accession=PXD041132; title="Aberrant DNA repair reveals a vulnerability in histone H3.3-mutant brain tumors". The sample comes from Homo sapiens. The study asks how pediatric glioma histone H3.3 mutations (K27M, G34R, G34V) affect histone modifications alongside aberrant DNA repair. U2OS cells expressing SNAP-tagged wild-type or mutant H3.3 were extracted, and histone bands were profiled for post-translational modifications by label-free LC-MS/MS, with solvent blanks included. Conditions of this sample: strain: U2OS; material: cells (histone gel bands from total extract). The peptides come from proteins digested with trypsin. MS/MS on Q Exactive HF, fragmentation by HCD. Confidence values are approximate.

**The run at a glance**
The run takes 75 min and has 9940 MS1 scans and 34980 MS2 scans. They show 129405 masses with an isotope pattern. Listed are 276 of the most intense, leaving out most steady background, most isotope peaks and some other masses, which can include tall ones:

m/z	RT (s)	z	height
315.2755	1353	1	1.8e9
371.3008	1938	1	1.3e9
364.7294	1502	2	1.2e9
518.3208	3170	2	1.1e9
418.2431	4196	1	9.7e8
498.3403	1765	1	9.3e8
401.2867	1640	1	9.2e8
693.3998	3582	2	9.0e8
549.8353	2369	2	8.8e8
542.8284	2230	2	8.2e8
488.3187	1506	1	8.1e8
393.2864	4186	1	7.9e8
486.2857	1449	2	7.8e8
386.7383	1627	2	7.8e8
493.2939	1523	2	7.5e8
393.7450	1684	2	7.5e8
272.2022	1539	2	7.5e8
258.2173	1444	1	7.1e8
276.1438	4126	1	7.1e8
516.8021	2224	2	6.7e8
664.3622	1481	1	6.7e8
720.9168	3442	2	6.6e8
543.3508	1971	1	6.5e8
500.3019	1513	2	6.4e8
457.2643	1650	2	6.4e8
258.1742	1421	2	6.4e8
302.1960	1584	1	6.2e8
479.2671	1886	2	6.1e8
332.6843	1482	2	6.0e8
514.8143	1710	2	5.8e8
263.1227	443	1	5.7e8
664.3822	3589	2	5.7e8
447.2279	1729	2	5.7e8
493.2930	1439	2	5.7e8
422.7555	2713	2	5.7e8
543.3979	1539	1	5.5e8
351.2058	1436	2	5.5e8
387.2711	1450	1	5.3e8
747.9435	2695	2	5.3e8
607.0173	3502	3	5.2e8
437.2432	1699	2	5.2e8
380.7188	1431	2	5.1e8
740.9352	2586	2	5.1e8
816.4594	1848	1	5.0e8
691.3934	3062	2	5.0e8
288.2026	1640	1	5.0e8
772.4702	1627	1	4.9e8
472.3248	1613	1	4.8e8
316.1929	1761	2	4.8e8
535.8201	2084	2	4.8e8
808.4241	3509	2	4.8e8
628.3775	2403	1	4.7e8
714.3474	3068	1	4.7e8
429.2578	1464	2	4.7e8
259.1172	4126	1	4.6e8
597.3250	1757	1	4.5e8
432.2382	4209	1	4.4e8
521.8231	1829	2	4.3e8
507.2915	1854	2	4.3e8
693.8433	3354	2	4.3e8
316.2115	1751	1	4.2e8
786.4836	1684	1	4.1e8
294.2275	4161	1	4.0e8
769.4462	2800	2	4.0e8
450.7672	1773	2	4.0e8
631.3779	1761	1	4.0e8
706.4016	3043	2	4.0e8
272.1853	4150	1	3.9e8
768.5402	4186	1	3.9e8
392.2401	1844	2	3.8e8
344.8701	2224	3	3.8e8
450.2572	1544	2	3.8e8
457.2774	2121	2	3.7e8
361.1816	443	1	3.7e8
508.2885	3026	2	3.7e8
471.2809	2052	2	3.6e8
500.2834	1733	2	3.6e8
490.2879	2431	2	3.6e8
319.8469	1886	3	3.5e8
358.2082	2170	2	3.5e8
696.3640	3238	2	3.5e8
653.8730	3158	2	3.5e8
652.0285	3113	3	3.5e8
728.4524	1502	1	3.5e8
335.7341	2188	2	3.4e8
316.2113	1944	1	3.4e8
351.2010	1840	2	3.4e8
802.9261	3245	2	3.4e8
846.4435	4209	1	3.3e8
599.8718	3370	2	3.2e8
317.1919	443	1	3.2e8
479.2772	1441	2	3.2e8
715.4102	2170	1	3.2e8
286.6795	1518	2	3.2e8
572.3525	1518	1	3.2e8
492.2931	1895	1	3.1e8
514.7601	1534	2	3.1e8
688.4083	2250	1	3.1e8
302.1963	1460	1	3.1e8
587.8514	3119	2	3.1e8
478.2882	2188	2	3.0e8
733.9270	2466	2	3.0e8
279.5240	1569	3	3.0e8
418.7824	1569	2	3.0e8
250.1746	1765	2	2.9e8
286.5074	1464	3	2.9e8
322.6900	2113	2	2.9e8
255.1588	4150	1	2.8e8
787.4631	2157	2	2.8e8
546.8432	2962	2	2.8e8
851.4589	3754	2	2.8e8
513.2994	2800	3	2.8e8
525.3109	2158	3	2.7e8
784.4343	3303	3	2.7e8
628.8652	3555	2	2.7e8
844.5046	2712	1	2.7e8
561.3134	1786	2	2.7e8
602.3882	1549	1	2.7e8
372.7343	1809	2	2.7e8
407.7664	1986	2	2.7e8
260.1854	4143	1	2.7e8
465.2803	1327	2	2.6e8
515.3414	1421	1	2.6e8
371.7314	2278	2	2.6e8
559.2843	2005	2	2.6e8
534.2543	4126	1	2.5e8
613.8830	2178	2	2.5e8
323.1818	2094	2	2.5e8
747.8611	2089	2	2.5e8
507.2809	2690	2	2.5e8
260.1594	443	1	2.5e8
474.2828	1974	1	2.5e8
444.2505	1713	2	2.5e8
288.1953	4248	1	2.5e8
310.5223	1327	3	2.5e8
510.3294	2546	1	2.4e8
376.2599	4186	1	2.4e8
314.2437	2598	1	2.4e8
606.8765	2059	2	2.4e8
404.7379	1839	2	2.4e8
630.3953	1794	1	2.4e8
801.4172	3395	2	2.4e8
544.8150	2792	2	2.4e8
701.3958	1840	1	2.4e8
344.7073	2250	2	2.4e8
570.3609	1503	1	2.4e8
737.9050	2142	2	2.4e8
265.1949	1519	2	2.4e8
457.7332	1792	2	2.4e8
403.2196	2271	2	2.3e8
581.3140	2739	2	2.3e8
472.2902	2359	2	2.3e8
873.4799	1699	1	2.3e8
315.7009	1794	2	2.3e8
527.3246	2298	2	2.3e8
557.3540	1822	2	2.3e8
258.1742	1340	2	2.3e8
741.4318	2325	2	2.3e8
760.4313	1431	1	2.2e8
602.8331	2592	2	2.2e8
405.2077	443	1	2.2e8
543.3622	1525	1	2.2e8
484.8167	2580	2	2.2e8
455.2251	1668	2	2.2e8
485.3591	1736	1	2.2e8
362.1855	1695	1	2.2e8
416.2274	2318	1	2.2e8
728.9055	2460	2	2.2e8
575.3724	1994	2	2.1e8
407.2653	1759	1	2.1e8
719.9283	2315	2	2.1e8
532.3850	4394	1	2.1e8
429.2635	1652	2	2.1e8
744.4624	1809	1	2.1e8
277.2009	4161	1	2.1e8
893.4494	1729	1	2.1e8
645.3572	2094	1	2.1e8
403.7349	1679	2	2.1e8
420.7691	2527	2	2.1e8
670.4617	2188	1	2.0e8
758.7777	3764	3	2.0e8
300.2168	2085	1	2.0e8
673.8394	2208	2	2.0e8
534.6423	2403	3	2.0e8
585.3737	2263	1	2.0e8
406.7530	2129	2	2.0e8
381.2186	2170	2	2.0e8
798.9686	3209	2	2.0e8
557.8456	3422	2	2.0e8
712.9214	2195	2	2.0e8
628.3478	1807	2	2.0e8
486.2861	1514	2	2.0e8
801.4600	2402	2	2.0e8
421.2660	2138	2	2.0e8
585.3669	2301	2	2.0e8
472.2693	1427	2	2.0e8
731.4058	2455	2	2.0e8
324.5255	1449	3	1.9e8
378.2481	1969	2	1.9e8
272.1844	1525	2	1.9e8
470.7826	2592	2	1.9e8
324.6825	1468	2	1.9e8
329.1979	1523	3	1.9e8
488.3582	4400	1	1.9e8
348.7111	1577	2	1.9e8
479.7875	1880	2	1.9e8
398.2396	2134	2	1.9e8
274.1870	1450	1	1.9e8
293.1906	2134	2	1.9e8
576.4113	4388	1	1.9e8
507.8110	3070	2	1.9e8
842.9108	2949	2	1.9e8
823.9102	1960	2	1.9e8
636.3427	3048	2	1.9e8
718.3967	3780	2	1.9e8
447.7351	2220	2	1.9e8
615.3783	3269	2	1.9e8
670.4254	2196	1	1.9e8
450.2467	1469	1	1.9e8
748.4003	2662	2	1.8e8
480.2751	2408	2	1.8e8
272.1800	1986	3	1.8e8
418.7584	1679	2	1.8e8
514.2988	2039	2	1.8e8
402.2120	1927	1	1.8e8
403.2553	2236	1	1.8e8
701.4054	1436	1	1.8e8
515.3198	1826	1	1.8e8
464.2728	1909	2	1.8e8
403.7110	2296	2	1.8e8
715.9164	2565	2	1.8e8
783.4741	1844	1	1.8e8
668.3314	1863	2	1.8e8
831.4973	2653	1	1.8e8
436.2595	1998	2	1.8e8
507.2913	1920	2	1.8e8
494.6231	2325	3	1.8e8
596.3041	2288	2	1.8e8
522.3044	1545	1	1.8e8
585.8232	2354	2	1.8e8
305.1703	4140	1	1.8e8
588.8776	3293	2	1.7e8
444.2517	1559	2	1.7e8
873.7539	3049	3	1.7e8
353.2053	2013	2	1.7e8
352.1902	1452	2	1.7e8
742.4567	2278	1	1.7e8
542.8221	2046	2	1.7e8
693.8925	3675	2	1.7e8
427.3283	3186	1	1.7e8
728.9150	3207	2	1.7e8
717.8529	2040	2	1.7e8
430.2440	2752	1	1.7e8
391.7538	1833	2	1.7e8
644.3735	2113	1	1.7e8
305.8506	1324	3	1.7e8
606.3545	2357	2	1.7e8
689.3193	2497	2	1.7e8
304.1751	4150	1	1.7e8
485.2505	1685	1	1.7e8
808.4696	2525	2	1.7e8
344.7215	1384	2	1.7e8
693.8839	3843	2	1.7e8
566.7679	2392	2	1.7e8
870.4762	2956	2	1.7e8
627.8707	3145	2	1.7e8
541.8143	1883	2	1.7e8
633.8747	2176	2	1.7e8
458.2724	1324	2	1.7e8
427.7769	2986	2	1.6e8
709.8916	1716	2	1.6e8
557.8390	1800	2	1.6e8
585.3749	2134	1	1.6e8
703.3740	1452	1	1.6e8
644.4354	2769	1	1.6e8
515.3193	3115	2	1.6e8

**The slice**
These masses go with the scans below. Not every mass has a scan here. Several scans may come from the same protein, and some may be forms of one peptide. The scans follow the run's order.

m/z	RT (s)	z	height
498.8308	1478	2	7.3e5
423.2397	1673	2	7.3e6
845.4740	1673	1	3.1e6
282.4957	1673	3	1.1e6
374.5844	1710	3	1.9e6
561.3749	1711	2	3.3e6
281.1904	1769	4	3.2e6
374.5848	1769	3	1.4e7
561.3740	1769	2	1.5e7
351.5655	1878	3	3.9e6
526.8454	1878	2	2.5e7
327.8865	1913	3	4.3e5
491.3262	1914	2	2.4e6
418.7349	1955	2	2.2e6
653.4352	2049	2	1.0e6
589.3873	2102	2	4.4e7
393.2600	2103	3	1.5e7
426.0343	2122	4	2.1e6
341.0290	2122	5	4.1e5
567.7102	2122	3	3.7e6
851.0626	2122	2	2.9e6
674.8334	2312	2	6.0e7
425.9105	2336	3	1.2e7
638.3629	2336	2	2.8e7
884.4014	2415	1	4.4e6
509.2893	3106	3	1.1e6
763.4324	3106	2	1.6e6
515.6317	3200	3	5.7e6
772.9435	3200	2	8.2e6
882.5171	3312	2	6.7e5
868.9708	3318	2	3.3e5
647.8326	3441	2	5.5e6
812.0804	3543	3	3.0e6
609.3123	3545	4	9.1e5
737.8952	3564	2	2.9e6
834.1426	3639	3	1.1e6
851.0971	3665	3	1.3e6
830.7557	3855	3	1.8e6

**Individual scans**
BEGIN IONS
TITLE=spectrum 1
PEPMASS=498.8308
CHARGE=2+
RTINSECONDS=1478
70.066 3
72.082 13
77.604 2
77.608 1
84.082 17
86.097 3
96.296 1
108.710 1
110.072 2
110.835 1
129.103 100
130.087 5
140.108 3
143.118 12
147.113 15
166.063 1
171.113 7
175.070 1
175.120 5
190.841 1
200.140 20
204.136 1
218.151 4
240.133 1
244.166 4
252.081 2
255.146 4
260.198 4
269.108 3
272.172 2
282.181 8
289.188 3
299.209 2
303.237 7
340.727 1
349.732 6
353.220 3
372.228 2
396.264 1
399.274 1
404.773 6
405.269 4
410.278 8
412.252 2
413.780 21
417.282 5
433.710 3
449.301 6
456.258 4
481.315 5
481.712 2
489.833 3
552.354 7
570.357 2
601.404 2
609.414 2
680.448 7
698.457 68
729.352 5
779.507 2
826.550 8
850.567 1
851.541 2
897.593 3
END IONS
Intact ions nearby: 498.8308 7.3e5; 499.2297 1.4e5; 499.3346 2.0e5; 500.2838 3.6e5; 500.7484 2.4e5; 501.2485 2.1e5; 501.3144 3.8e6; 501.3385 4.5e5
First choice: VAKPK[Propionyl]KAAK
How sure: strong
Ions assigned:
imm(P): 70.066
imm(V): 72.082
imm(K-NH3): 84.082
y1-H2O+: 129.103
y1-NH3+: 130.087
a2+: 143.118
y1+: 147.113
b2+: 171.113
y2-H2O+: 200.140
y2+: 218.151
b3-NH3+: 282.181
y3+: 289.188
b3+: 299.209
y6++: 349.732
b4+: 396.264
y4-H2O+: 399.274
y7-NH3++: 405.269
internal KPK[Propionyl]: 410.278
y7++: 413.780
y4+: 417.282
y8++: 449.301
internal AKPK[Propionyl]: 481.315
precursor-H2O++: 489.833
internal PK[Propionyl]KAA: 552.354
y5+: 601.404
y6+: 698.457
b7+: 779.507
y7+: 826.550
y8+: 897.593

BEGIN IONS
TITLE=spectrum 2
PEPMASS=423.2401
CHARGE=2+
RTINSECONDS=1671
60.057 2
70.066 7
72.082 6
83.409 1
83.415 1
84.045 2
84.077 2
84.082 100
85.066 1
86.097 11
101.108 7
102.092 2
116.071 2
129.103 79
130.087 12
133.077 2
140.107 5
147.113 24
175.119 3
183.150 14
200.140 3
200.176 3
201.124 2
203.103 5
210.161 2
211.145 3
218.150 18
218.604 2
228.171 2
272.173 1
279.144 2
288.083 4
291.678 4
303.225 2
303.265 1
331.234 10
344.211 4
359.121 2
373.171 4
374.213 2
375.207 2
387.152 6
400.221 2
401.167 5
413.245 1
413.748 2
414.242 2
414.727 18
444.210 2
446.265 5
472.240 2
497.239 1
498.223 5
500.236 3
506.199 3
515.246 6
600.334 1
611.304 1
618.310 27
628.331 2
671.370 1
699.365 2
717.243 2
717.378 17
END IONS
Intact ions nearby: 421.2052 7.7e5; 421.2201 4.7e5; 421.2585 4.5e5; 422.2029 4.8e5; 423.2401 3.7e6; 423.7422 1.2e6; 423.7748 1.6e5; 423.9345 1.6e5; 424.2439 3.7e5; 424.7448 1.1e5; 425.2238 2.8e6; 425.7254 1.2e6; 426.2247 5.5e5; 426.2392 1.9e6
First choice: KVGDDIAK
How sure: very strong
Ions assigned:
imm(V): 72.082
imm(K-NH3): 84.082
imm(L/I): 86.097
a1+: 101.108
y1-H2O+: 129.103
y1-NH3+: 130.087
y1+: 147.113
y2-H2O+: 200.140
a2+: 200.176
y2-NH3+: 201.124
b2-H2O+: 210.161
b2-NH3+: 211.145
y2+: 218.150
b2+: 228.171
internal GDD: 288.083
y3+: 331.234
internal VGDD: 387.152
b4+: 400.221
internal GDDI: 401.167
precursor-NH3++: 414.727
y4+: 446.265
b5-H2O+: 497.239
b5-NH3+: 498.223
b5+: 515.246
a6+: 600.334
b6-NH3+: 611.304
y6+: 618.310
b6+: 628.331
a7+: 671.370
b7+: 699.365
y7+: 717.378

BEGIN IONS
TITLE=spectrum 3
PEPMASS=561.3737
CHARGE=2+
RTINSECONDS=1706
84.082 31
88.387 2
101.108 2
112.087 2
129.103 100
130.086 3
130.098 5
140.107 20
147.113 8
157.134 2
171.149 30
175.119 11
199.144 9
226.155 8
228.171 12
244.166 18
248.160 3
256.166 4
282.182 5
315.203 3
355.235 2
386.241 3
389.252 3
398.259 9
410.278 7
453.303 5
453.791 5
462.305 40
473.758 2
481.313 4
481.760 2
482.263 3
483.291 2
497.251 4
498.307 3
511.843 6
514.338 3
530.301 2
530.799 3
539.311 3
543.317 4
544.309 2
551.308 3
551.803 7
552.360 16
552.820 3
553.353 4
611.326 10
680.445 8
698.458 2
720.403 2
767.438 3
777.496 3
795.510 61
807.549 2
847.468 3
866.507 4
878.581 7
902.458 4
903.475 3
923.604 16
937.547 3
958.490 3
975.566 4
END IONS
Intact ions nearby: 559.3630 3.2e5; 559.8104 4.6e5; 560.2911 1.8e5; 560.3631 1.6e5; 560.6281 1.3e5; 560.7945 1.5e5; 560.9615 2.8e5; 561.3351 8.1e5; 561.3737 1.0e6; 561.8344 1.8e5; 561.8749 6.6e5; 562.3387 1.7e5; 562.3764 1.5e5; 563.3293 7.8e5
First choice: VVKPK[Propionyl]KAAPK
How sure: strong
Next best: VVKPKK[Propionyl]AAPK - very weak
The site of the modification is ambiguous.
Ions assigned for the first candidate:
imm(K-NH3): 84.082
imm(K): 101.108
y1-H2O+: 129.103
y1-NH3+: 130.086
y1+: 147.113
a2+: 171.149
b2+: 199.144
y2-H2O+: 226.155
internal VK: 228.171
y2+: 244.166
internal PK[Propionyl]: 282.182
y3+: 315.203
y4+: 386.241
y7++: 398.259
internal KPK[Propionyl]: 410.278
y8-NH3++: 453.791
y8++: 462.305
internal PK[Propionyl]KA: 481.313
y9++: 511.843
y5+: 514.338
y6+: 698.458
y7+: 795.510
b7+: 807.549
b8+: 878.581
y8+: 923.604

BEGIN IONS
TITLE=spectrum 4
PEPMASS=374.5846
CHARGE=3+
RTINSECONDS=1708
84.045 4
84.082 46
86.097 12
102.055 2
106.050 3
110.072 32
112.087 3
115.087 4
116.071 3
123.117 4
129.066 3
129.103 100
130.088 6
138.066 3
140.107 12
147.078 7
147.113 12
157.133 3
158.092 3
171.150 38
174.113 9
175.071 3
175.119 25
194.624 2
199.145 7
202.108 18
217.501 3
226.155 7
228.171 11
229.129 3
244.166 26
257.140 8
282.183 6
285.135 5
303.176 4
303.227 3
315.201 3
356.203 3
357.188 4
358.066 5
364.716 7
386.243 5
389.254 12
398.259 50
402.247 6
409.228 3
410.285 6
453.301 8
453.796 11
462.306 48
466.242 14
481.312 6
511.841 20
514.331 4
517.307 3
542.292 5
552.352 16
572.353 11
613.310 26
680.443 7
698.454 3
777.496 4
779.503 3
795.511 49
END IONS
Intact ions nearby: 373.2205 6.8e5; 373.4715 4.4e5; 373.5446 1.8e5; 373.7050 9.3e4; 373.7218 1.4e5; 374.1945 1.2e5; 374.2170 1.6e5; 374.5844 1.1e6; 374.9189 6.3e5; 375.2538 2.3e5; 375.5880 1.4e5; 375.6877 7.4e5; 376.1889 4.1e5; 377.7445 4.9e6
The same neutral mass as scan 3, at another charge and at about the same time. The peaks in common include that scan's y3+, y4+, y5+, y6+, y7+, y7++, y8++ and y9++.
First choice: VVKPK[Propionyl]KAAPK
How sure: moderate
Next best: VVKPKK[Propionyl]AAPK - very weak
The site of the modification is ambiguous.
Ions assigned for the first candidate:
imm(K-NH3): 84.082
y1-H2O+: 129.103
y1-NH3+: 130.088
y1+: 147.113
a2+: 171.150
b2+: 199.145
y2-H2O+: 226.155
y2+: 244.166
y3+: 315.201
y4+: 386.243
y7++: 398.259
y8-NH3++: 453.796
y8++: 462.306
internal PK[Propionyl]KA: 481.312
y9++: 511.841
y5+: 514.331
internal PK[Propionyl]KAA: 552.352
y6+: 698.454
y7+: 795.511

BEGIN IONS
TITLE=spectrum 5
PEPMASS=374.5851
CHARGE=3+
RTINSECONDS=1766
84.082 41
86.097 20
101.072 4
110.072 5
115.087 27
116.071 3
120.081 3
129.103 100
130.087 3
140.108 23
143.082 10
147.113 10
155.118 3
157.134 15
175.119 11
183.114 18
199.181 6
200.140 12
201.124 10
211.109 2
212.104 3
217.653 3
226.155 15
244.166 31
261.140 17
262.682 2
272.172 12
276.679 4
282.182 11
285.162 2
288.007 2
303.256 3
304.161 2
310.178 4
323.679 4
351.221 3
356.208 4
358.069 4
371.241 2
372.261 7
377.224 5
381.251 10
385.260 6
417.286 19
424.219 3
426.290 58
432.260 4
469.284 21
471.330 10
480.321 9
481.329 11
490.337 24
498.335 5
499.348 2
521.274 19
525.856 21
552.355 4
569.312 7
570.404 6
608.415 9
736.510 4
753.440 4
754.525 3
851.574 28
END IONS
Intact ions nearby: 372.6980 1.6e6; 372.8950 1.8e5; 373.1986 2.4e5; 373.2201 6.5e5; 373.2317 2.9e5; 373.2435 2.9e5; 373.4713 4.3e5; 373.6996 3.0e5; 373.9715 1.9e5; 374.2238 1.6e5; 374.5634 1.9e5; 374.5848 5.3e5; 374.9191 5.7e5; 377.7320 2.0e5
First choice: AAKPK[Propionyl]VVKPK
How sure: strong
Ions assigned:
imm(K-NH3): 84.082
a2+: 115.087
y1-H2O+: 129.103
y1-NH3+: 130.087
b2+: 143.082
y1+: 147.113
y2-H2O+: 226.155
y2+: 244.166
b5++: 276.679
y3+: 372.261
internal PK[Propionyl]V: 381.251
y7++: 426.290
y4+: 471.330
internal PK[Propionyl]VV: 480.321
y8++: 490.337
y9++: 525.856
b5+: 552.355
y5+: 570.404
internal PK[Propionyl]VVK: 608.415
y6+: 754.525
y7+: 851.574

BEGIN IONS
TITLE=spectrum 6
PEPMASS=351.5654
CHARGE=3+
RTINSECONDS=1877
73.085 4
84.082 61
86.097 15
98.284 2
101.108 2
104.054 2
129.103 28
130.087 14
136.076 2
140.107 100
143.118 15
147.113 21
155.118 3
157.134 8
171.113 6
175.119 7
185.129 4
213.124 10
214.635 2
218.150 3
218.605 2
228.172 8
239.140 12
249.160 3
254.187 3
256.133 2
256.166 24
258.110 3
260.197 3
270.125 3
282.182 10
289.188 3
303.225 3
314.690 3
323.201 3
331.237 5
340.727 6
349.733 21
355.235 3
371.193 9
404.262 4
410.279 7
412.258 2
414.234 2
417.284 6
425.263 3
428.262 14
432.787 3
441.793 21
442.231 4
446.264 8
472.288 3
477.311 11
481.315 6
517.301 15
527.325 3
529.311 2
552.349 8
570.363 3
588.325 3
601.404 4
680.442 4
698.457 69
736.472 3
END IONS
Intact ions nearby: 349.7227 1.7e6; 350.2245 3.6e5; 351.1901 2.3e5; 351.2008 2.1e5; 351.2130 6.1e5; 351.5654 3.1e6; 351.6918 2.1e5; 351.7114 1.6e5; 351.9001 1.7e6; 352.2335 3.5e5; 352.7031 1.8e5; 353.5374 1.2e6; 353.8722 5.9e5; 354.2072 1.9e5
Against scan 1, this peptide measures about 56.03 Da heavier. Shared peaks include scan 1's b2+, y1+, y2+, y3+, y4+, y5+, y6+ and y6++. Shifted by that mass, divided by the ion's charge: that scan's b3+ to 355.235, y7++ to 441.793, y8++ to 477.311.
First choice: VAK[Propionyl]PK[Propionyl]KAAK
How sure: strong
Ions assigned:
imm(K-NH3): 84.082
imm(K): 101.108
y1-H2O+: 129.103
y1-NH3+: 130.087
a2+: 143.118
y1+: 147.113
b2+: 171.113
y2+: 218.150
y3+: 289.188
y6++: 349.733
b3+: 355.235
internal PK[Propionyl]K: 410.279
y4+: 417.284
y7++: 441.793
y8++: 477.311
internal PK[Propionyl]KA: 481.315
internal PK[Propionyl]KAA: 552.349
y5+: 601.404
y6+: 698.457

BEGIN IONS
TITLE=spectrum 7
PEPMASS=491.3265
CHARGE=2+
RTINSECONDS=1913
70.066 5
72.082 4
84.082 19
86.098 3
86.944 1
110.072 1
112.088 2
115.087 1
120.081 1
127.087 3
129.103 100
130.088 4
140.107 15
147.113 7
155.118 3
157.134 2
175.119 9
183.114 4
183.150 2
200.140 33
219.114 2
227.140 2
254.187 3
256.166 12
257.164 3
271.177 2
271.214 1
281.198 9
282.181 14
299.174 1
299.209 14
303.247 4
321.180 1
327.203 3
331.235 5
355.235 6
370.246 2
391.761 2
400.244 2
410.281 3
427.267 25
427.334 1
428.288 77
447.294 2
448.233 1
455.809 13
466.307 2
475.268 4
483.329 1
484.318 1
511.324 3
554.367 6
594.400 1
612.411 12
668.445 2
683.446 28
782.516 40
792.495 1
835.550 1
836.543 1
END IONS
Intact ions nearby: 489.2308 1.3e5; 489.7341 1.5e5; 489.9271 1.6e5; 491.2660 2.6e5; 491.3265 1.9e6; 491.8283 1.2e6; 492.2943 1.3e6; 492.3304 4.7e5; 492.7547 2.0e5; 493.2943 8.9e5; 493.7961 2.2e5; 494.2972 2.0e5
First choice: AKVAK[Propionyl]PK[Propionyl]K
How sure: strong
Ions assigned:
imm(P): 70.066
imm(V): 72.082
imm(K-NH3): 84.082
y1-H2O+: 129.103
y1-NH3+: 130.088
y1+: 147.113
b2-NH3+: 183.114
b2+: 200.140
internal AK[Propionyl]: 256.166
a3+: 271.214
b3-H2O+: 281.198
b3-NH3+: 282.181
b3+: 299.209
y2+: 331.235
internal VAK[Propionyl]: 355.235
b4+: 370.246
y6++: 391.761
y3-H2O+: 410.281
y3+: 428.288
y7-NH3++: 447.294
y7++: 455.809
internal K[Propionyl]PK[Propionyl]: 466.307
internal KVAK[Propionyl]: 483.329
b5+: 554.367
y4-H2O+: 594.400
y4+: 612.411
y5+: 683.446
y6+: 782.516
b7+: 835.550

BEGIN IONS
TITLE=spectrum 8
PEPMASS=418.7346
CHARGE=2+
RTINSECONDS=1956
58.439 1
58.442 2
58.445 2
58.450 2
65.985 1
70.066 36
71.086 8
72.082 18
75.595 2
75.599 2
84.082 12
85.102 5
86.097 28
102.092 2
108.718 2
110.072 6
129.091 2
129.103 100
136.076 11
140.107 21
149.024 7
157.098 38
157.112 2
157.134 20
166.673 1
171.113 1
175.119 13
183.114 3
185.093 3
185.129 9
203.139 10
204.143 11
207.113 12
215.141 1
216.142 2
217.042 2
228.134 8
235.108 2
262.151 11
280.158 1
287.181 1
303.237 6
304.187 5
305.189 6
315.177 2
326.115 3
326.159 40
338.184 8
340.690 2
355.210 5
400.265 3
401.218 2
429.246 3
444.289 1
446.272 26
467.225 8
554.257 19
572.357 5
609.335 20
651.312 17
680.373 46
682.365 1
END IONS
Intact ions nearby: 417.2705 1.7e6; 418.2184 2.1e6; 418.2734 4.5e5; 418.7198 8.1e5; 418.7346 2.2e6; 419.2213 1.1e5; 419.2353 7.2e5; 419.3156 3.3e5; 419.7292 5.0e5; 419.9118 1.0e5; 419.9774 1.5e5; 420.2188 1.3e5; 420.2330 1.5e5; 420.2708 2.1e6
First choice: GVAYK[Propionyl]SR
How sure: strong
Ions assigned:
imm(V): 72.082
a2+: 129.103
imm(Y): 136.076
b2+: 157.098
internal VA: 171.113
y1+: 175.119
internal AY-CO: 207.113
b3+: 228.134
internal AY: 235.108
y2+: 262.151
y5++: 340.690
y3-NH3+: 429.246
y3+: 446.272
y4+: 609.335
y5+: 680.373

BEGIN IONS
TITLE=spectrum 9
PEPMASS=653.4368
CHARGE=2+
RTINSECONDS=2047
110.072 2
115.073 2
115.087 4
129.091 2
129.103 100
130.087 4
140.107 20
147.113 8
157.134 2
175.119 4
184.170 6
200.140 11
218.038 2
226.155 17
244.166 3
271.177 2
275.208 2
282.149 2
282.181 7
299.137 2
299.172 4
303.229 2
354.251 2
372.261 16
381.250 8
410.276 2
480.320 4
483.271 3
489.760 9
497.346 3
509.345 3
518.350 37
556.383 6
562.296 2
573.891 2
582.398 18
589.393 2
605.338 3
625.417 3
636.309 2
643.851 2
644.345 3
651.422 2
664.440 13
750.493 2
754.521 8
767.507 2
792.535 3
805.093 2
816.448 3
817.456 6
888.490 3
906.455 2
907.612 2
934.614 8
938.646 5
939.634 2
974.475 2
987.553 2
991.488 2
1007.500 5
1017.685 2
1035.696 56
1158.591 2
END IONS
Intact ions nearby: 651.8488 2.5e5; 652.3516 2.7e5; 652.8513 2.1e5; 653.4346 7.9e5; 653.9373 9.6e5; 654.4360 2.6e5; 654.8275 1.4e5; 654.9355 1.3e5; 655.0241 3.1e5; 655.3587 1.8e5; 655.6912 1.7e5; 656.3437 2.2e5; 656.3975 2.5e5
Relative to scan 5, this peptide measures about 184.13 Da heavier. Shared peaks include that scan's y1+. Moved by the same mass, divided by the ion's charge: that scan's y3+ to 556.383 (y4+ here), y5+ to 754.521 (y6+ here), y6+ to 938.646 (y7+ here), y7+ to 1035.696 (y8+ here), y7++ to 518.350 (y8++ here).
First choice: AAKPK[Propionyl]VVK[Propionyl]PKK
How sure: strong
Ions assigned:
a2+: 115.087
y1-H2O+: 129.103
y1-NH3+: 130.087
y1+: 147.113
b3+: 271.177
y2+: 275.208
y3-H2O+: 354.251
y3+: 372.261
internal PK[Propionyl]V: 381.250
internal KPK[Propionyl]: 410.276
internal PK[Propionyl]VV: 480.320
internal KPK[Propionyl]V: 509.345
y8++: 518.350
y4+: 556.383
y9-NH3++: 573.891
y9++: 582.398
b6+: 651.422
internal PK[Propionyl]VVK[Propionyl]: 664.440
b7+: 750.493
y6+: 754.521
b8+: 934.614
y7+: 938.646
y8+: 1035.696

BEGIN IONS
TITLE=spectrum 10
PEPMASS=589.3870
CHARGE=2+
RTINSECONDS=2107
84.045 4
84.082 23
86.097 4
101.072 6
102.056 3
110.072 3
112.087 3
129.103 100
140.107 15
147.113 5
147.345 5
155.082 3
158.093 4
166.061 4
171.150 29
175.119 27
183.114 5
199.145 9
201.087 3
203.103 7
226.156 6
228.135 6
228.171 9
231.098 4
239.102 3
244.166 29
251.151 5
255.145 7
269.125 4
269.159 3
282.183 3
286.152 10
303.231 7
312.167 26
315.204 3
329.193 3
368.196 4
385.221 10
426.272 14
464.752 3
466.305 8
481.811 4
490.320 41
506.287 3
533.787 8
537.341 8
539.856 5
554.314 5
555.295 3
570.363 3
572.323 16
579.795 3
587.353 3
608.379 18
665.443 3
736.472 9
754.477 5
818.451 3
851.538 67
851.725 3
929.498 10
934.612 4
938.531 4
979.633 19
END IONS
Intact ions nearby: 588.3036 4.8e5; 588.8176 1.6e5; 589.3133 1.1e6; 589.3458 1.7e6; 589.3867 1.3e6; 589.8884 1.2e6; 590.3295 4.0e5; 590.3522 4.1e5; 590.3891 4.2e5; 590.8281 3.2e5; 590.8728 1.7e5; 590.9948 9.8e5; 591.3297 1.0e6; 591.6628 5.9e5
Compared with scan 3, this peptide measures about 56.03 Da heavier. The peaks in common include that scan's b2+, y1+, y2+ and y3+. Shifted by that mass, divided by the ion's charge: that scan's b8+ to 934.612, y5+ to 570.363, y6+ to 754.477, y7+ to 851.538, y7++ to 426.272.
First choice: VVKPK[Propionyl]K[Propionyl]AAPK
How sure: strong
Ions assigned:
imm(K-NH3): 84.082
y1-H2O+: 129.103
y1+: 147.113
a2+: 171.150
b2+: 199.145
y2-H2O+: 226.156
y2+: 244.166
y3+: 315.204
y7++: 426.272
internal PK[Propionyl]K[Propionyl]: 466.305
y8-NH3++: 481.811
y8++: 490.320
internal PK[Propionyl]K[Propionyl]A: 537.341
y9++: 539.856
y5+: 570.363
internal PK[Propionyl]K[Propionyl]AA: 608.379
y6+: 754.477
y7+: 851.538
b8+: 934.612
y8+: 979.633

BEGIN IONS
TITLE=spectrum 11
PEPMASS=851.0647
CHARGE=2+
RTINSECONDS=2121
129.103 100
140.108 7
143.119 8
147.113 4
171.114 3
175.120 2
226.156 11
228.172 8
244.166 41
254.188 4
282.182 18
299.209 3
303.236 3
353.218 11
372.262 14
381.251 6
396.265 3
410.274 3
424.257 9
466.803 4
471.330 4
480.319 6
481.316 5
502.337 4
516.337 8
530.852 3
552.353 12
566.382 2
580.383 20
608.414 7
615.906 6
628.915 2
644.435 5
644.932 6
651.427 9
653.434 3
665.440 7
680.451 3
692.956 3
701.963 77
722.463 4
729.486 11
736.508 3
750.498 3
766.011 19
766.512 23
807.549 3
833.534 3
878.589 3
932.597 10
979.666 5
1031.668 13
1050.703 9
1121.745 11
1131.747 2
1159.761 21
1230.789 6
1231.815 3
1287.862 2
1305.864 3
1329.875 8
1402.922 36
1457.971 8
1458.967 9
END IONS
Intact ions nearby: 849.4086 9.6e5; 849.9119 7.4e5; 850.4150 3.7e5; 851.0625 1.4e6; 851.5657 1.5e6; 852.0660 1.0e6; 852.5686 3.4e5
Against scan 5, this peptide measures about 579.38 Da heavier. Recurring here: scan 5's y1+, y2+, y3+ and y4+. Shifted by that mass: that scan's b2+ to 722.463 (b7+ here), b5+ to 1131.747 (b10+ here).
First choice: AVKPK[Propionyl]AAKPK[Propionyl]VVKPK
How sure: strong
Ions assigned:
y1-H2O+: 129.103
a2+: 143.119
y1+: 147.113
b2+: 171.114
y2-H2O+: 226.156
internal VK: 228.172
y2+: 244.166
b3-NH3+: 282.182
b3+: 299.209
b7-NH3++: 353.218
y3+: 372.262
internal PK[Propionyl]V: 381.251
b4+: 396.265
internal KPK[Propionyl]: 410.274
internal PK[Propionyl]AA: 424.257
y4+: 471.330
internal PK[Propionyl]VV: 480.319
internal KPK[Propionyl]A: 481.316
internal PK[Propionyl]AAK: 552.353
b5+: 580.383
internal PK[Propionyl]VVK: 608.414
b11++: 615.906
y11-NH3++: 644.932
b6+: 651.427
y11++: 653.434
b12++: 665.440
y12++: 701.963
b7+: 722.463
b13++: 729.486
y13++: 766.011
y13++ isotope: 766.512
b8-NH3+: 833.534
y8+: 979.666
y9+: 1050.703
y10+: 1121.745
b10+: 1131.747
b11+: 1230.789
y11+: 1305.864
b12+: 1329.875
y12+: 1402.922
b13+: 1457.971
b13+ isotope: 1458.967

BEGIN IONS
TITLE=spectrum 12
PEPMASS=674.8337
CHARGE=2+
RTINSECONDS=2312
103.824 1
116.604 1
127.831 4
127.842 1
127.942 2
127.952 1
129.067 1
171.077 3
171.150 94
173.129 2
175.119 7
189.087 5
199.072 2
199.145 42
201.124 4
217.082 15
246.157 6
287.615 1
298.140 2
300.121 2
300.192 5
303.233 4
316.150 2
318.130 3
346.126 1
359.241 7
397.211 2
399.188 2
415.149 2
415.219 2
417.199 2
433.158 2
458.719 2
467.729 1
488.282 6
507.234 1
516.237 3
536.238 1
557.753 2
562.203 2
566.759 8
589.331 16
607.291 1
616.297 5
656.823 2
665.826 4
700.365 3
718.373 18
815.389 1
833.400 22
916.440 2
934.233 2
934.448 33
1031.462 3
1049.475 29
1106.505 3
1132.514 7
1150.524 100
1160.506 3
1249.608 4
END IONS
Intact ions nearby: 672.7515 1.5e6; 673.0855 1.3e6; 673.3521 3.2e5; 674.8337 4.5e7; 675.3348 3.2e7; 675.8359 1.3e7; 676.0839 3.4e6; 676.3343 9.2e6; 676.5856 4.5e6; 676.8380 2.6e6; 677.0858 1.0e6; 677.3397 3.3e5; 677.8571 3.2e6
First choice: VVTDTDETELAR
How sure: very strong
Ions assigned:
a2+: 171.150
internal VT-CO: 173.129
y1+: 175.119
internal TD-CO: 189.087
internal TD-H2O: 199.072
b2+: 199.145
internal VT: 201.124
internal TD: 217.082
y2+: 246.157
internal VTD-H2O: 298.140
internal TDT-H2O: 300.121
b3+: 300.192
internal VTD: 316.150
internal TDT: 318.130
internal TDE: 346.126
y3+: 359.241
b4-H2O+: 397.211
b4+: 415.219
y7++: 417.199
internal TDTD: 433.158
y8-H2O++: 458.719
y8++: 467.729
y4+: 488.282
y9-H2O++: 516.237
y10-H2O++: 566.759
y5+: 589.331
y11-H2O++: 616.297
precursor-H2O++: 665.826
y6-H2O+: 700.365
y6+: 718.373
y7-H2O+: 815.389
y7+: 833.400
y8-H2O+: 916.440
y8+: 934.448
y9-H2O+: 1031.462
y9+: 1049.475
y10-H2O+: 1132.514
y10+: 1150.524

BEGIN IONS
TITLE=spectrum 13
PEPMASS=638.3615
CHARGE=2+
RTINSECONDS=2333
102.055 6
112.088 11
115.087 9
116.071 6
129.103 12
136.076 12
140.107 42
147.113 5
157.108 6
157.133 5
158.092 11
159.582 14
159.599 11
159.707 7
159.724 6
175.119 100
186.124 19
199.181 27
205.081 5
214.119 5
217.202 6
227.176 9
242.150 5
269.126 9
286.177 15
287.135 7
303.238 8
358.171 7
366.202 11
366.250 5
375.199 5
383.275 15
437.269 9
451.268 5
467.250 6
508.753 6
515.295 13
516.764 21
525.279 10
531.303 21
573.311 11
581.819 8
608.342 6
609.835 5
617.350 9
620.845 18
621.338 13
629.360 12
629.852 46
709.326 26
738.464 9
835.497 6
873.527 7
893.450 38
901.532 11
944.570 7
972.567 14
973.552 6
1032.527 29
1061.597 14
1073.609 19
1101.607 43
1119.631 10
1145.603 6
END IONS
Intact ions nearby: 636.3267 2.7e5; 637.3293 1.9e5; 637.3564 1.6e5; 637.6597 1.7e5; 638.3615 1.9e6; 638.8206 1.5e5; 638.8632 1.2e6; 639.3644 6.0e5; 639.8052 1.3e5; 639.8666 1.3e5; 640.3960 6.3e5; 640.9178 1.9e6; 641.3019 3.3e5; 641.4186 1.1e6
First choice: LLRK[Propionyl]GNYAER
How sure: strong
Ions assigned:
imm(E): 102.055
imm(R-NH3): 112.088
imm(Y): 136.076
y1-H2O+: 157.108
y1-NH3+: 158.092
y1+: 175.119
a2+: 199.181
b2+: 227.176
internal K[Propionyl]G: 242.150
y2-NH3+: 287.135
y3-NH3+: 358.171
b3-NH3+: 366.250
y3+: 375.199
b3+: 383.275
b7++: 451.268
y8-NH3++: 516.764
y8++: 525.279
y9-NH3++: 573.311
y9++: 581.819
precursor-H2O++: 629.360
precursor-NH3++: 629.852
y6+: 709.326
b6+: 738.464
a7+: 873.527
y7+: 893.450
b7+: 901.532
a8+: 944.570
b8+: 972.567
y8-NH3+: 1032.527
a9+: 1073.609
b9+: 1101.607
y9-NH3+: 1145.603

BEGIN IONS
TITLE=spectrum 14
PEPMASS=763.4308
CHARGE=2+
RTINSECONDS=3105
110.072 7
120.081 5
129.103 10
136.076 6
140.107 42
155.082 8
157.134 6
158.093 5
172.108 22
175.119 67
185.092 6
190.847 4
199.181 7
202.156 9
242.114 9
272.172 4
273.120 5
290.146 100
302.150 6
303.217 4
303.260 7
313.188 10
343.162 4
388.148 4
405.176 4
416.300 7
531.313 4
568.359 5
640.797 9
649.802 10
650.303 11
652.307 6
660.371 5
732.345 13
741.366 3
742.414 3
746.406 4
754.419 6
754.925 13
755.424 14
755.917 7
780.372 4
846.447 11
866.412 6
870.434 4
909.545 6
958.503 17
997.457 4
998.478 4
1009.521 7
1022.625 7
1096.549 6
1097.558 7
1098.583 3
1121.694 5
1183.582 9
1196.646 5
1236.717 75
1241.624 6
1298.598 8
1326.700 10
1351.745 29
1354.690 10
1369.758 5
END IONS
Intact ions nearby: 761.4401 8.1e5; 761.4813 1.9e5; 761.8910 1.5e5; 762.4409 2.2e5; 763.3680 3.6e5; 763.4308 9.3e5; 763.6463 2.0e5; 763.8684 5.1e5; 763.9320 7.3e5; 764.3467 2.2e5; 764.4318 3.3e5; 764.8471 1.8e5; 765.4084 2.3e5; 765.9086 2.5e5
First choice: K[Propionyl]QVRPMLLVDDR
How sure: strong
Ions assigned:
a1+: 157.134
y1-NH3+: 158.093
y1+: 175.119
y2-NH3+: 273.120
y2+: 290.146
b2+: 313.188
y3-NH3+: 388.148
y3+: 405.176
b4+: 568.359
precursor-H2O++: 754.419
precursor-NH3++: 754.925
precursor-NH3++ isotope: 755.424
b7+: 909.545
y8+: 958.503
b8+: 1022.625
b9+: 1121.694
y10-NH3+: 1196.646
b10+: 1236.717
b11+: 1351.745

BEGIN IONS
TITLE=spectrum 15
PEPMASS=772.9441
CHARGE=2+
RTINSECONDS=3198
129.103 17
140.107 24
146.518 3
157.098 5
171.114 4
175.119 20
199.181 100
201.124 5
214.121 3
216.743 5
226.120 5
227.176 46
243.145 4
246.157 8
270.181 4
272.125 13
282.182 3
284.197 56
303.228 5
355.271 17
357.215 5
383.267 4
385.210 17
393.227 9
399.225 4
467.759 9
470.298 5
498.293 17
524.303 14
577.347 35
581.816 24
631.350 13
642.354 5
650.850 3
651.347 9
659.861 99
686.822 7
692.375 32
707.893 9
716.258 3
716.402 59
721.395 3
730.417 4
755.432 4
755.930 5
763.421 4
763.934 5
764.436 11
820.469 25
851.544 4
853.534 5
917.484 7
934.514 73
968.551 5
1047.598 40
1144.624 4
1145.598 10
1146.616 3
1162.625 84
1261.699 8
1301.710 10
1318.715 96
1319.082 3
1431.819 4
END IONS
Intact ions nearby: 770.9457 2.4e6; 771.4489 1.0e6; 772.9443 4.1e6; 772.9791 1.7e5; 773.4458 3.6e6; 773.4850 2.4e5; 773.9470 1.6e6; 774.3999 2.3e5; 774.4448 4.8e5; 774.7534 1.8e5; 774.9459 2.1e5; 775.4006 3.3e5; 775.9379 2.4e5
First choice: IIGVDINKDK[Propionyl]FAR
How sure: strong
Ions assigned:
internal GV-CO: 129.103
internal GV: 157.098
internal IG: 171.114
y1+: 175.119
a2+: 199.181
b2+: 227.176
internal NK: 243.145
y2+: 246.157
internal IGV: 270.181
internal GVD: 272.125
b3+: 284.197
a4+: 355.271
b4+: 383.267
internal IGVD: 385.210
y3+: 393.227
y7++: 467.759
a5+: 470.298
b5+: 498.293
y8++: 524.303
y4+: 577.347
y9++: 581.816
y10++: 631.350
y11-H2O++: 650.850
y11-NH3++: 651.347
y11++: 659.861
y5+: 692.375
y12-NH3++: 707.893
y12++: 716.402
precursor-H2O++: 763.934
precursor-NH3++: 764.436
y6+: 820.469
y7-NH3+: 917.484
y7+: 934.514
b9+: 968.551
y8+: 1047.598
y9-H2O+: 1144.624
y9-NH3+: 1145.598
y9+: 1162.625
y10+: 1261.699
y11+: 1318.715

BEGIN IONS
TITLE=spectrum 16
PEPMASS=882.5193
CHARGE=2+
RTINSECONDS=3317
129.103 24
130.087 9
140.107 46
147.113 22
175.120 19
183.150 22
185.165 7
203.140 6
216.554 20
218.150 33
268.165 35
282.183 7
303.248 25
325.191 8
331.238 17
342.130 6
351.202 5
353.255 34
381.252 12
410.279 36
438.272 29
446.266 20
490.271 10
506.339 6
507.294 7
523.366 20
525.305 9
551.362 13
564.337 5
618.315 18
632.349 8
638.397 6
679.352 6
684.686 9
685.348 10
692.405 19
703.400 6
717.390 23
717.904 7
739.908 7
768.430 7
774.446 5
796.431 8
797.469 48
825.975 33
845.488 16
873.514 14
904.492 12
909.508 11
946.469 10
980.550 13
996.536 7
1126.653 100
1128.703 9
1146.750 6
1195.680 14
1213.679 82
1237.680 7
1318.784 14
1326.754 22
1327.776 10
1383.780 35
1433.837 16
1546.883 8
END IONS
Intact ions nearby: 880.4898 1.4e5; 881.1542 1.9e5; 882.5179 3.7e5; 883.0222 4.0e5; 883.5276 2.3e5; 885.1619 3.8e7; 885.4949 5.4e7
Compared with scan 2, the neutral mass is about 918.56 Da heavier. Shared peaks include scan 2's y1+, y2+, y3+, y4+, y6+ and y7+. Shifted by that mass: that scan's b2+ to 1146.750 (b11+ here), b4+ to 1318.784 (b13+ here), b6+ to 1546.883 (b15+ here).
First choice: IGPLGLSPK[Propionyl]KVGDDIAK
How sure: strong
Ions assigned:
y1-H2O+: 129.103
y1-NH3+: 130.087
y1+: 147.113
y2+: 218.150
b3+: 268.165
internal PK[Propionyl]: 282.183
internal GPLG: 325.191
y3+: 331.238
a4+: 353.255
b4+: 381.252
a5+: 410.279
b5+: 438.272
y4+: 446.266
a6+: 523.366
b6+: 551.362
y6+: 618.315
b7+: 638.397
y13++: 692.405
y7+: 717.390
y15++: 797.469
y16++: 825.975
y8+: 845.488
precursor-H2O++: 873.514
y10+: 1126.653
b11-H2O+: 1128.703
b11+: 1146.750
y11-H2O+: 1195.680
y11+: 1213.679
b13+: 1318.784
y12+: 1326.754
y13+: 1383.780
b15+: 1546.883

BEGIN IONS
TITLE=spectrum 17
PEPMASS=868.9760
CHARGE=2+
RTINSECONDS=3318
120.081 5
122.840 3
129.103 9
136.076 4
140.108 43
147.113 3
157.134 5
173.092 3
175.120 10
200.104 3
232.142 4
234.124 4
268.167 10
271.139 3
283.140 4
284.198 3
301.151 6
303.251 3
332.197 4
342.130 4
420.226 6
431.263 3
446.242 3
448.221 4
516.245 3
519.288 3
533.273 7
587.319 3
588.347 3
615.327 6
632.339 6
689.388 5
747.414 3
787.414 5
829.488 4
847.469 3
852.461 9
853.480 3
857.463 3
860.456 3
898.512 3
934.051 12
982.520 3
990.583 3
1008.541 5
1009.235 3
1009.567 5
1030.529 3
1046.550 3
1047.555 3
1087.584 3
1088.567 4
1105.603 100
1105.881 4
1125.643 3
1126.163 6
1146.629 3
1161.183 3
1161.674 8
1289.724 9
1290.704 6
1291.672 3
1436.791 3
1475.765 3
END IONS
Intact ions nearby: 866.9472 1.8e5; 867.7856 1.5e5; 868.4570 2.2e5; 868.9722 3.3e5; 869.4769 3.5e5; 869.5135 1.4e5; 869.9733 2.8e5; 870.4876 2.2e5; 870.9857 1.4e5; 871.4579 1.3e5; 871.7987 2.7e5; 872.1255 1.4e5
First choice: VSNFK[Propionyl]PGVYAVSVTGR
How sure: strong
Ions assigned:
imm(F): 120.081
imm(Y): 136.076
y1+: 175.120
y2+: 232.142
b3-H2O+: 283.140
b3+: 301.151
internal FK[Propionyl]: 332.197
a4+: 420.226
internal NFK[Propionyl]: 446.242
b4+: 448.221
y5+: 519.288
internal SNFK[Propionyl]: 533.273
internal PGVYAV: 587.319
b5+: 632.339
y7+: 689.388
y8+: 852.461
precursor-NH3++: 860.456
y10+: 1008.541
b9-H2O+: 1030.529
y11-H2O+: 1087.584
y11-NH3+: 1088.567
y11+: 1105.603
y12+: 1289.724
y13+: 1436.791

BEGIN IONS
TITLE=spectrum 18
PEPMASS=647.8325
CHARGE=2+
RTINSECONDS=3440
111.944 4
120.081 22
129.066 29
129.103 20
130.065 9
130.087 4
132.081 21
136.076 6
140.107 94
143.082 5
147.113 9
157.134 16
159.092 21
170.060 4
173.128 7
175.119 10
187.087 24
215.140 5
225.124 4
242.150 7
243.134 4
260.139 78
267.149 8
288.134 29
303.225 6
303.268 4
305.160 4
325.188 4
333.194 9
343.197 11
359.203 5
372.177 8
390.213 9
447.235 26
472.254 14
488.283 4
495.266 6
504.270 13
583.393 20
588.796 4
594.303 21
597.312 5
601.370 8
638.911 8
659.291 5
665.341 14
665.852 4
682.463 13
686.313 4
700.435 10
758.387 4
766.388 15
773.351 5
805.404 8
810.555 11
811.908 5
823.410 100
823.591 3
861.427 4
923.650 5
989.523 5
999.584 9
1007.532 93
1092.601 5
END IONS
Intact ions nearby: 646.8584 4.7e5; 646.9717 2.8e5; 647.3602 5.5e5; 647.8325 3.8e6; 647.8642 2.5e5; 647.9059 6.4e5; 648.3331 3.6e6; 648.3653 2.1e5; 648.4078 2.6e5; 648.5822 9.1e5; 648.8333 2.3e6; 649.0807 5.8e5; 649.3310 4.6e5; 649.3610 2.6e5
First choice: TWK[Propionyl]GTAFGGWK
How sure: strong
Ions assigned:
imm(F): 120.081
y1-H2O+: 129.103
y1-NH3+: 130.087
y1+: 147.113
imm(W): 159.092
internal K[Propionyl]G: 242.150
a2+: 260.139
b2+: 288.134
internal K[Propionyl]GT-H2O: 325.188
y2+: 333.194
internal K[Propionyl]GT: 343.197
y3+: 390.213
y4+: 447.235
b3+: 472.254
y9-H2O++: 495.266
y9++: 504.270
y10-NH3++: 588.796
y5+: 594.303
y10++: 597.312
y6+: 665.341
y7+: 766.388
y8-H2O+: 805.404
y8+: 823.410
y9-H2O+: 989.523
y9+: 1007.532

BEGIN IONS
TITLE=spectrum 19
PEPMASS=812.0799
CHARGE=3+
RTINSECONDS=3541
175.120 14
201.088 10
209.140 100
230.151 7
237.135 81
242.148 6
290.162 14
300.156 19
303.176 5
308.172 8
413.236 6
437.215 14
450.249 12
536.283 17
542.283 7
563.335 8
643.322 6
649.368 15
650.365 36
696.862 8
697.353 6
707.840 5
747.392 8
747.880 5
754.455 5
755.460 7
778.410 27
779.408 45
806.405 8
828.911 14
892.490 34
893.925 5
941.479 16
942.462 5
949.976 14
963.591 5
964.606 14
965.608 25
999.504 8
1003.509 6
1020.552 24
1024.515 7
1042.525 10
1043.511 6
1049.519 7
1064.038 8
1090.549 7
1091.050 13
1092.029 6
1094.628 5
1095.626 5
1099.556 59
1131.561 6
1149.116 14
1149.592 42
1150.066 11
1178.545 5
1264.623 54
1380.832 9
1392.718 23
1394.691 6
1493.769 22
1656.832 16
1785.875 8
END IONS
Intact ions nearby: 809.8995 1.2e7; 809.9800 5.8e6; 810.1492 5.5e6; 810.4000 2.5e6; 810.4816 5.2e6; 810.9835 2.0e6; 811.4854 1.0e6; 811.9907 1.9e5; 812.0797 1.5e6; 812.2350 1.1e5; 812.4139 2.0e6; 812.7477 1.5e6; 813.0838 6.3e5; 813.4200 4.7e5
First choice: HVAEVLEYTKDEQLESLFQR
How sure: very strong
Ions assigned:
y1+: 175.120
internal AE: 201.088
a2+: 209.140
internal TK: 230.151
b2+: 237.135
internal QL: 242.148
b3-H2O+: 290.162
internal VAE: 300.156
y2+: 303.176
b3+: 308.172
b4+: 437.215
y3+: 450.249
b5+: 536.283
y4+: 563.335
b11++: 643.322
b6+: 649.368
y5+: 650.365
y11++: 696.862
b12++: 707.840
y12++: 747.392
b7+: 778.410
y6+: 779.408
precursor-NH3+++: 806.405
y13++: 828.911
y7+: 892.490
b8+: 941.479
y15++: 949.976
y16++: 999.504
y8+: 1020.552
b9-H2O+: 1024.515
b9+: 1042.525
y17++: 1064.038
y18-H2O++: 1090.549
y18-NH3++: 1091.050
y18++: 1099.556
y9+: 1149.592
y10+: 1264.623
y11+: 1392.718
y12+: 1493.769
y13+: 1656.832
y14+: 1785.875

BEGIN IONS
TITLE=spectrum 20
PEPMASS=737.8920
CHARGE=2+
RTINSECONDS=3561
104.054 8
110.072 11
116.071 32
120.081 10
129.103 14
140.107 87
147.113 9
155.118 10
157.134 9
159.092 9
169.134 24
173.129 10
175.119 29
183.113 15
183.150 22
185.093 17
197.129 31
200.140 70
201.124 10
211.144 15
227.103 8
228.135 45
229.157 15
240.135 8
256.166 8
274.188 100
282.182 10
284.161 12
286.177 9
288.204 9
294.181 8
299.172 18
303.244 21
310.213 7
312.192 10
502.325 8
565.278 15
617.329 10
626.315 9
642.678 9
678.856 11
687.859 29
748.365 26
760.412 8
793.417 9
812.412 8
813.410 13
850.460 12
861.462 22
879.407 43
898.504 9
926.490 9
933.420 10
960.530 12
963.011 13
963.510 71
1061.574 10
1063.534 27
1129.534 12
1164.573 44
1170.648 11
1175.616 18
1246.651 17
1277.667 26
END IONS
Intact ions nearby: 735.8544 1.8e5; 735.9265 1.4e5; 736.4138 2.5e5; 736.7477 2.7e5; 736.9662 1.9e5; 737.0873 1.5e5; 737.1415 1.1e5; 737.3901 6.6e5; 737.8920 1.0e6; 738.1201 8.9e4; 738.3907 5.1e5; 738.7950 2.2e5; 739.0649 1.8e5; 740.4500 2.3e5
First choice: VPLTK[Propionyl]MMEVDVR isolated at M+1
How sure: strong
Ions assigned:
imm(M): 104.054
a2+: 169.134
y1+: 175.119
b2+: 197.129
y2+: 274.188
internal PLT-H2O: 294.181
b3+: 310.213
internal PLT: 312.192
y5+: 617.329
y11-H2O++: 678.856
y11++: 687.859
y6+: 748.365
y7+: 879.407
y8+: 1063.534
y9+: 1164.573
y10+: 1277.667

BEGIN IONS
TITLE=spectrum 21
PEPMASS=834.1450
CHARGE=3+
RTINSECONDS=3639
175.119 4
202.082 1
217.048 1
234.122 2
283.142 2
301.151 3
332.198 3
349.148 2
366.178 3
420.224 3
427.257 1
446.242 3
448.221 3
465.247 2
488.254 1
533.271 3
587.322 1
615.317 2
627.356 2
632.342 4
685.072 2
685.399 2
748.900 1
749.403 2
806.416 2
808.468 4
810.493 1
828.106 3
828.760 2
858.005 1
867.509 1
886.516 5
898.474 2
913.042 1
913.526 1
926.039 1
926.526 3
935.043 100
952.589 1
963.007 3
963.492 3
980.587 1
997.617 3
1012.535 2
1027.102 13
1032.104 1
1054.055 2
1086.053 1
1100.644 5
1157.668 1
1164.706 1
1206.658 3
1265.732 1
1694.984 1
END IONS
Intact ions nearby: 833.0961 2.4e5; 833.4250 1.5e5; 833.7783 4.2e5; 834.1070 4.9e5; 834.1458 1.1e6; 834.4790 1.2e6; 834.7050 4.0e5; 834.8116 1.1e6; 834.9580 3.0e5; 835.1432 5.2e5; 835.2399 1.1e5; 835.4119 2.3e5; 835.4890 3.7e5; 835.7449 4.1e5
First choice: VSNFK[Propionyl]PGVYAVSVTGRLPQGIVR
How sure: weak
Ions assigned:
y1+: 175.119
internal SN: 202.082
b3-H2O+: 283.142
b3+: 301.151
internal FK[Propionyl]: 332.198
a4+: 420.224
internal NFK[Propionyl]: 446.242
b4+: 448.221
internal PGVYA: 488.254
internal SNFK[Propionyl]: 533.271
internal PGVYAV: 587.322
b5-NH3+: 615.317
b5+: 632.342
y15++: 808.468
y16++: 858.005
y17++: 886.516
y18-H2O++: 926.039
y18-NH3++: 926.526
y18++: 935.043
y19++: 1027.102
y20++: 1100.644
y21++: 1157.668
y12-NH3+: 1265.732

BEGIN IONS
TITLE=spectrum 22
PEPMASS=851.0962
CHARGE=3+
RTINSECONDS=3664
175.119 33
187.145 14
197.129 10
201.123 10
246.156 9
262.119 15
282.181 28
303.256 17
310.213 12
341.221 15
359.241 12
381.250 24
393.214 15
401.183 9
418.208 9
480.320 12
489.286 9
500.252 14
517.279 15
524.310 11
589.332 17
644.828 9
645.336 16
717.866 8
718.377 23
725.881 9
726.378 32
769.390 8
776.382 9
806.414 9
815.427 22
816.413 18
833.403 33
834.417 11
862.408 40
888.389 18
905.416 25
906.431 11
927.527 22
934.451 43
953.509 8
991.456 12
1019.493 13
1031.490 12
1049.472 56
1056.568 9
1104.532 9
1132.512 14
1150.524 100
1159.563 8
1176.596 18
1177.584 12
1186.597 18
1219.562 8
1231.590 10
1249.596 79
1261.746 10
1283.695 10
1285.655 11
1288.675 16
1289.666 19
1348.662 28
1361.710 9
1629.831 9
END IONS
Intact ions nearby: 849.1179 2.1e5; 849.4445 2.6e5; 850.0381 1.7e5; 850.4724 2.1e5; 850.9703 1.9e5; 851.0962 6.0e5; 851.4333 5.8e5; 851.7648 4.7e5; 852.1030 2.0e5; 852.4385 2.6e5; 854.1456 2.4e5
First choice: GVFNVQM[Oxidation]EPK[Propionyl]VVTDTDETELAR isolated at M+1
How sure: strong
Ions assigned:
y1+: 175.119
internal VT: 201.123
y2+: 246.156
internal FN: 262.119
internal PK[Propionyl]: 282.181
y3+: 359.241
internal PK[Propionyl]V: 381.250
b4-NH3+: 401.183
b4+: 418.208
internal PK[Propionyl]VV: 480.320
a5+: 489.286
b5-NH3+: 500.252
b5+: 517.279
y5+: 589.332
b6+: 645.336
y6+: 718.377
y14-H2O++: 806.414
y14++: 815.427
y7+: 833.403
y8+: 934.451
y9+: 1049.472
y10-H2O+: 1132.512
y10+: 1150.524
y11-H2O+: 1231.590
y11+: 1249.596
y12+: 1348.662
y14+: 1629.831

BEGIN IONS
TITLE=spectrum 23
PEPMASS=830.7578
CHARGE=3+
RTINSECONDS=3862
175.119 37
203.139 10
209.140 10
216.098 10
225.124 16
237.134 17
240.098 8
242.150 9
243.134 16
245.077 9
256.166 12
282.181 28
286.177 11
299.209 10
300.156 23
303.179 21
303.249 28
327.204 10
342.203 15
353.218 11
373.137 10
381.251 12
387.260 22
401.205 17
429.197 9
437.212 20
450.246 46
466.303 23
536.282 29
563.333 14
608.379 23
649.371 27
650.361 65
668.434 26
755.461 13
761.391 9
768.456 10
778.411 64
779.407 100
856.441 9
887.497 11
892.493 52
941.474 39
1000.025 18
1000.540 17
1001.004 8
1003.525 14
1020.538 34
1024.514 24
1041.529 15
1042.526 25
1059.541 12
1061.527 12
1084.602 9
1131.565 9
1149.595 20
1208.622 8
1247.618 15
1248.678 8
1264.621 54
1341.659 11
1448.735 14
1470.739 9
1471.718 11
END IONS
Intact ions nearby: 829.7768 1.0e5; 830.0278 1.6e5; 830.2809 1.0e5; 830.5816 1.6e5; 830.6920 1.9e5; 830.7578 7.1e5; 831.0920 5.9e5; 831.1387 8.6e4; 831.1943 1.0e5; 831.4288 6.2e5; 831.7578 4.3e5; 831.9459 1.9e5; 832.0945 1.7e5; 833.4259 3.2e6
Against scan 19, the neutral mass is about 56.03 Da heavier. Shared peaks include scan 19's y3+, y4+, y5+, y6+, y7+, y8+, y9+ and y10+. Moved by the same mass: scan 19's y11+ to 1448.735.
First choice: HVAEVLEYTK[Propionyl]DEQLESLFQR
How sure: strong
Ions assigned:
y1+: 175.119
a2+: 209.140
internal LE-H2O: 225.124
b2+: 237.134
internal QL: 242.150
internal LE: 243.134
internal DE: 245.077
internal TK[Propionyl]: 286.177
internal K[Propionyl]D: 300.156
y2+: 303.179
internal EVL: 342.203
internal DEQ: 373.137
internal TK[Propionyl]D: 401.205
internal K[Propionyl]DE: 429.197
b4+: 437.212
y3+: 450.246
b5+: 536.282
y4+: 563.333
b6+: 649.371
y5+: 650.361
y6-H2O+: 761.391
b7+: 778.411
y6+: 779.407
b14++: 856.441
y7+: 892.493
b8+: 941.474
y8-NH3+: 1003.525
y8+: 1020.538
b9-H2O+: 1024.514
b9+: 1042.526
y9-H2O+: 1131.565
y9+: 1149.595
b10-H2O+: 1208.622
y10+: 1264.621
b11+: 1341.659
y11+: 1448.735

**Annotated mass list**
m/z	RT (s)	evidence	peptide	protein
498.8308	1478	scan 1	VAKPK[Propionyl]KAAK	H1-2
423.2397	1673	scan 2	KVGDDIAK	RPL12
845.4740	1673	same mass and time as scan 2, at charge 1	KVGDDIAK	RPL12
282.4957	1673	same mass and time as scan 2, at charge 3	KVGDDIAK	RPL12
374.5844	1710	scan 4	VVKPK[Propionyl]KAAPK (site uncertain)	H1-2
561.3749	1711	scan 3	VVKPK[Propionyl]KAAPK (site uncertain)	H1-2
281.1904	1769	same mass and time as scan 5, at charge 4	AAKPK[Propionyl]VVKPK	H1-2
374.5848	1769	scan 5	AAKPK[Propionyl]VVKPK	H1-2
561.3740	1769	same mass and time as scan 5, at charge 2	AAKPK[Propionyl]VVKPK	H1-2
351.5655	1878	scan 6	VAK[Propionyl]PK[Propionyl]KAAK	H1-2
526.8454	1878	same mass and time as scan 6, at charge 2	VAK[Propionyl]PK[Propionyl]KAAK	H1-2
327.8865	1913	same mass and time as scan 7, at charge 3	AKVAK[Propionyl]PK[Propionyl]K	H1-2
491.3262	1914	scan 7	AKVAK[Propionyl]PK[Propionyl]K	H1-2
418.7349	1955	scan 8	GVAYK[Propionyl]SR	SUPT4H1
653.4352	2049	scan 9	AAKPK[Propionyl]VVK[Propionyl]PKK	H1-2
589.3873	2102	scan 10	VVKPK[Propionyl]K[Propionyl]AAPK	H1-2
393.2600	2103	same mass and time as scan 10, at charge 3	VVKPK[Propionyl]K[Propionyl]AAPK	H1-2
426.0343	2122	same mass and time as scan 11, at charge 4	AVKPK[Propionyl]AAKPK[Propionyl]VVKPK	H1-2
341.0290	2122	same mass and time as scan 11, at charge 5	AVKPK[Propionyl]AAKPK[Propionyl]VVKPK	H1-2
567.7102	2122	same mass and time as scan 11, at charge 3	AVKPK[Propionyl]AAKPK[Propionyl]VVKPK	H1-2
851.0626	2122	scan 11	AVKPK[Propionyl]AAKPK[Propionyl]VVKPK	H1-2
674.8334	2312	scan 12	VVTDTDETELAR	EIF2S1
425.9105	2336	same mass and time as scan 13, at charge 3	LLRK[Propionyl]GNYAER	H2AC18 (or a close relative)
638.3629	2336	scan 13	LLRK[Propionyl]GNYAER	H2AC18 (or a close relative)
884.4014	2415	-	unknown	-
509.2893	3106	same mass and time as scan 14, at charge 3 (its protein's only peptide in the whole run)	K[Propionyl]QVRPMLLVDDR	HDHD2 (rests on one peptide)
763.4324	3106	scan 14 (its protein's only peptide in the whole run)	K[Propionyl]QVRPMLLVDDR	HDHD2 (rests on one peptide)
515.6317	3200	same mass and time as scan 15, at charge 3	IIGVDINKDK[Propionyl]FAR	ADH5
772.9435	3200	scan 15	IIGVDINKDK[Propionyl]FAR	ADH5
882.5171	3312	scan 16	IGPLGLSPK[Propionyl]KVGDDIAK	RPL12
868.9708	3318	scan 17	VSNFK[Propionyl]PGVYAVSVTGR	SUPT4H1
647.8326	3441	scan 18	TWK[Propionyl]GTAFGGWK	ADH5
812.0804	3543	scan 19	HVAEVLEYTKDEQLESLFQR	EIF2S1
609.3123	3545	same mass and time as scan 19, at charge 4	HVAEVLEYTKDEQLESLFQR	EIF2S1
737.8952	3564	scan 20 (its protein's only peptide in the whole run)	VPLTK[Propionyl]MMEVDVR isolated at M+1	SGPL1 (rests on one peptide)
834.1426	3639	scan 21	VSNFK[Propionyl]PGVYAVSVTGRLPQGIVR (only a guess)	SUPT4H1, if the peptide is right
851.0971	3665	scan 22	GVFNVQM[Oxidation]EPK[Propionyl]VVTDTDETELAR isolated at M+1	EIF2S1
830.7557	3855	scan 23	HVAEVLEYTK[Propionyl]DEQLESLFQR	EIF2S1

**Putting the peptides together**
- Scans 1, 3, 4, 5, 6, 7, 9, 10 and 11: 6 peptides of Histone H1.2 (H1-2, P16403). These scans cover residues 177-187 and 192-211 of its 213 residues.
- Scans 2 and 16: 2 peptides of Large ribosomal subunit protein uL11 (RPL12, P30050). These scans cover residues 32-48 of its 165 residues.
- Scans 8 and 17: 2 peptides of Transcription elongation factor SPT4 (SUPT4H1, P63272). These scans cover residues 77-92 and 105-111 of its 117 residues. Scan 21 may belong here too.
- Scans 12, 19, 22 and 23: 3 peptides of Eukaryotic translation initiation factor 2 subunit 1 (EIF2S1, P05198). These scans cover residues 114-133 and 267-288 of its 315 residues.
- Scans 15 and 18: 2 peptides of Alcohol dehydrogenase class-3 (ADH5, P11766). These scans cover residues 219-231 and 313-323 of its 374 residues.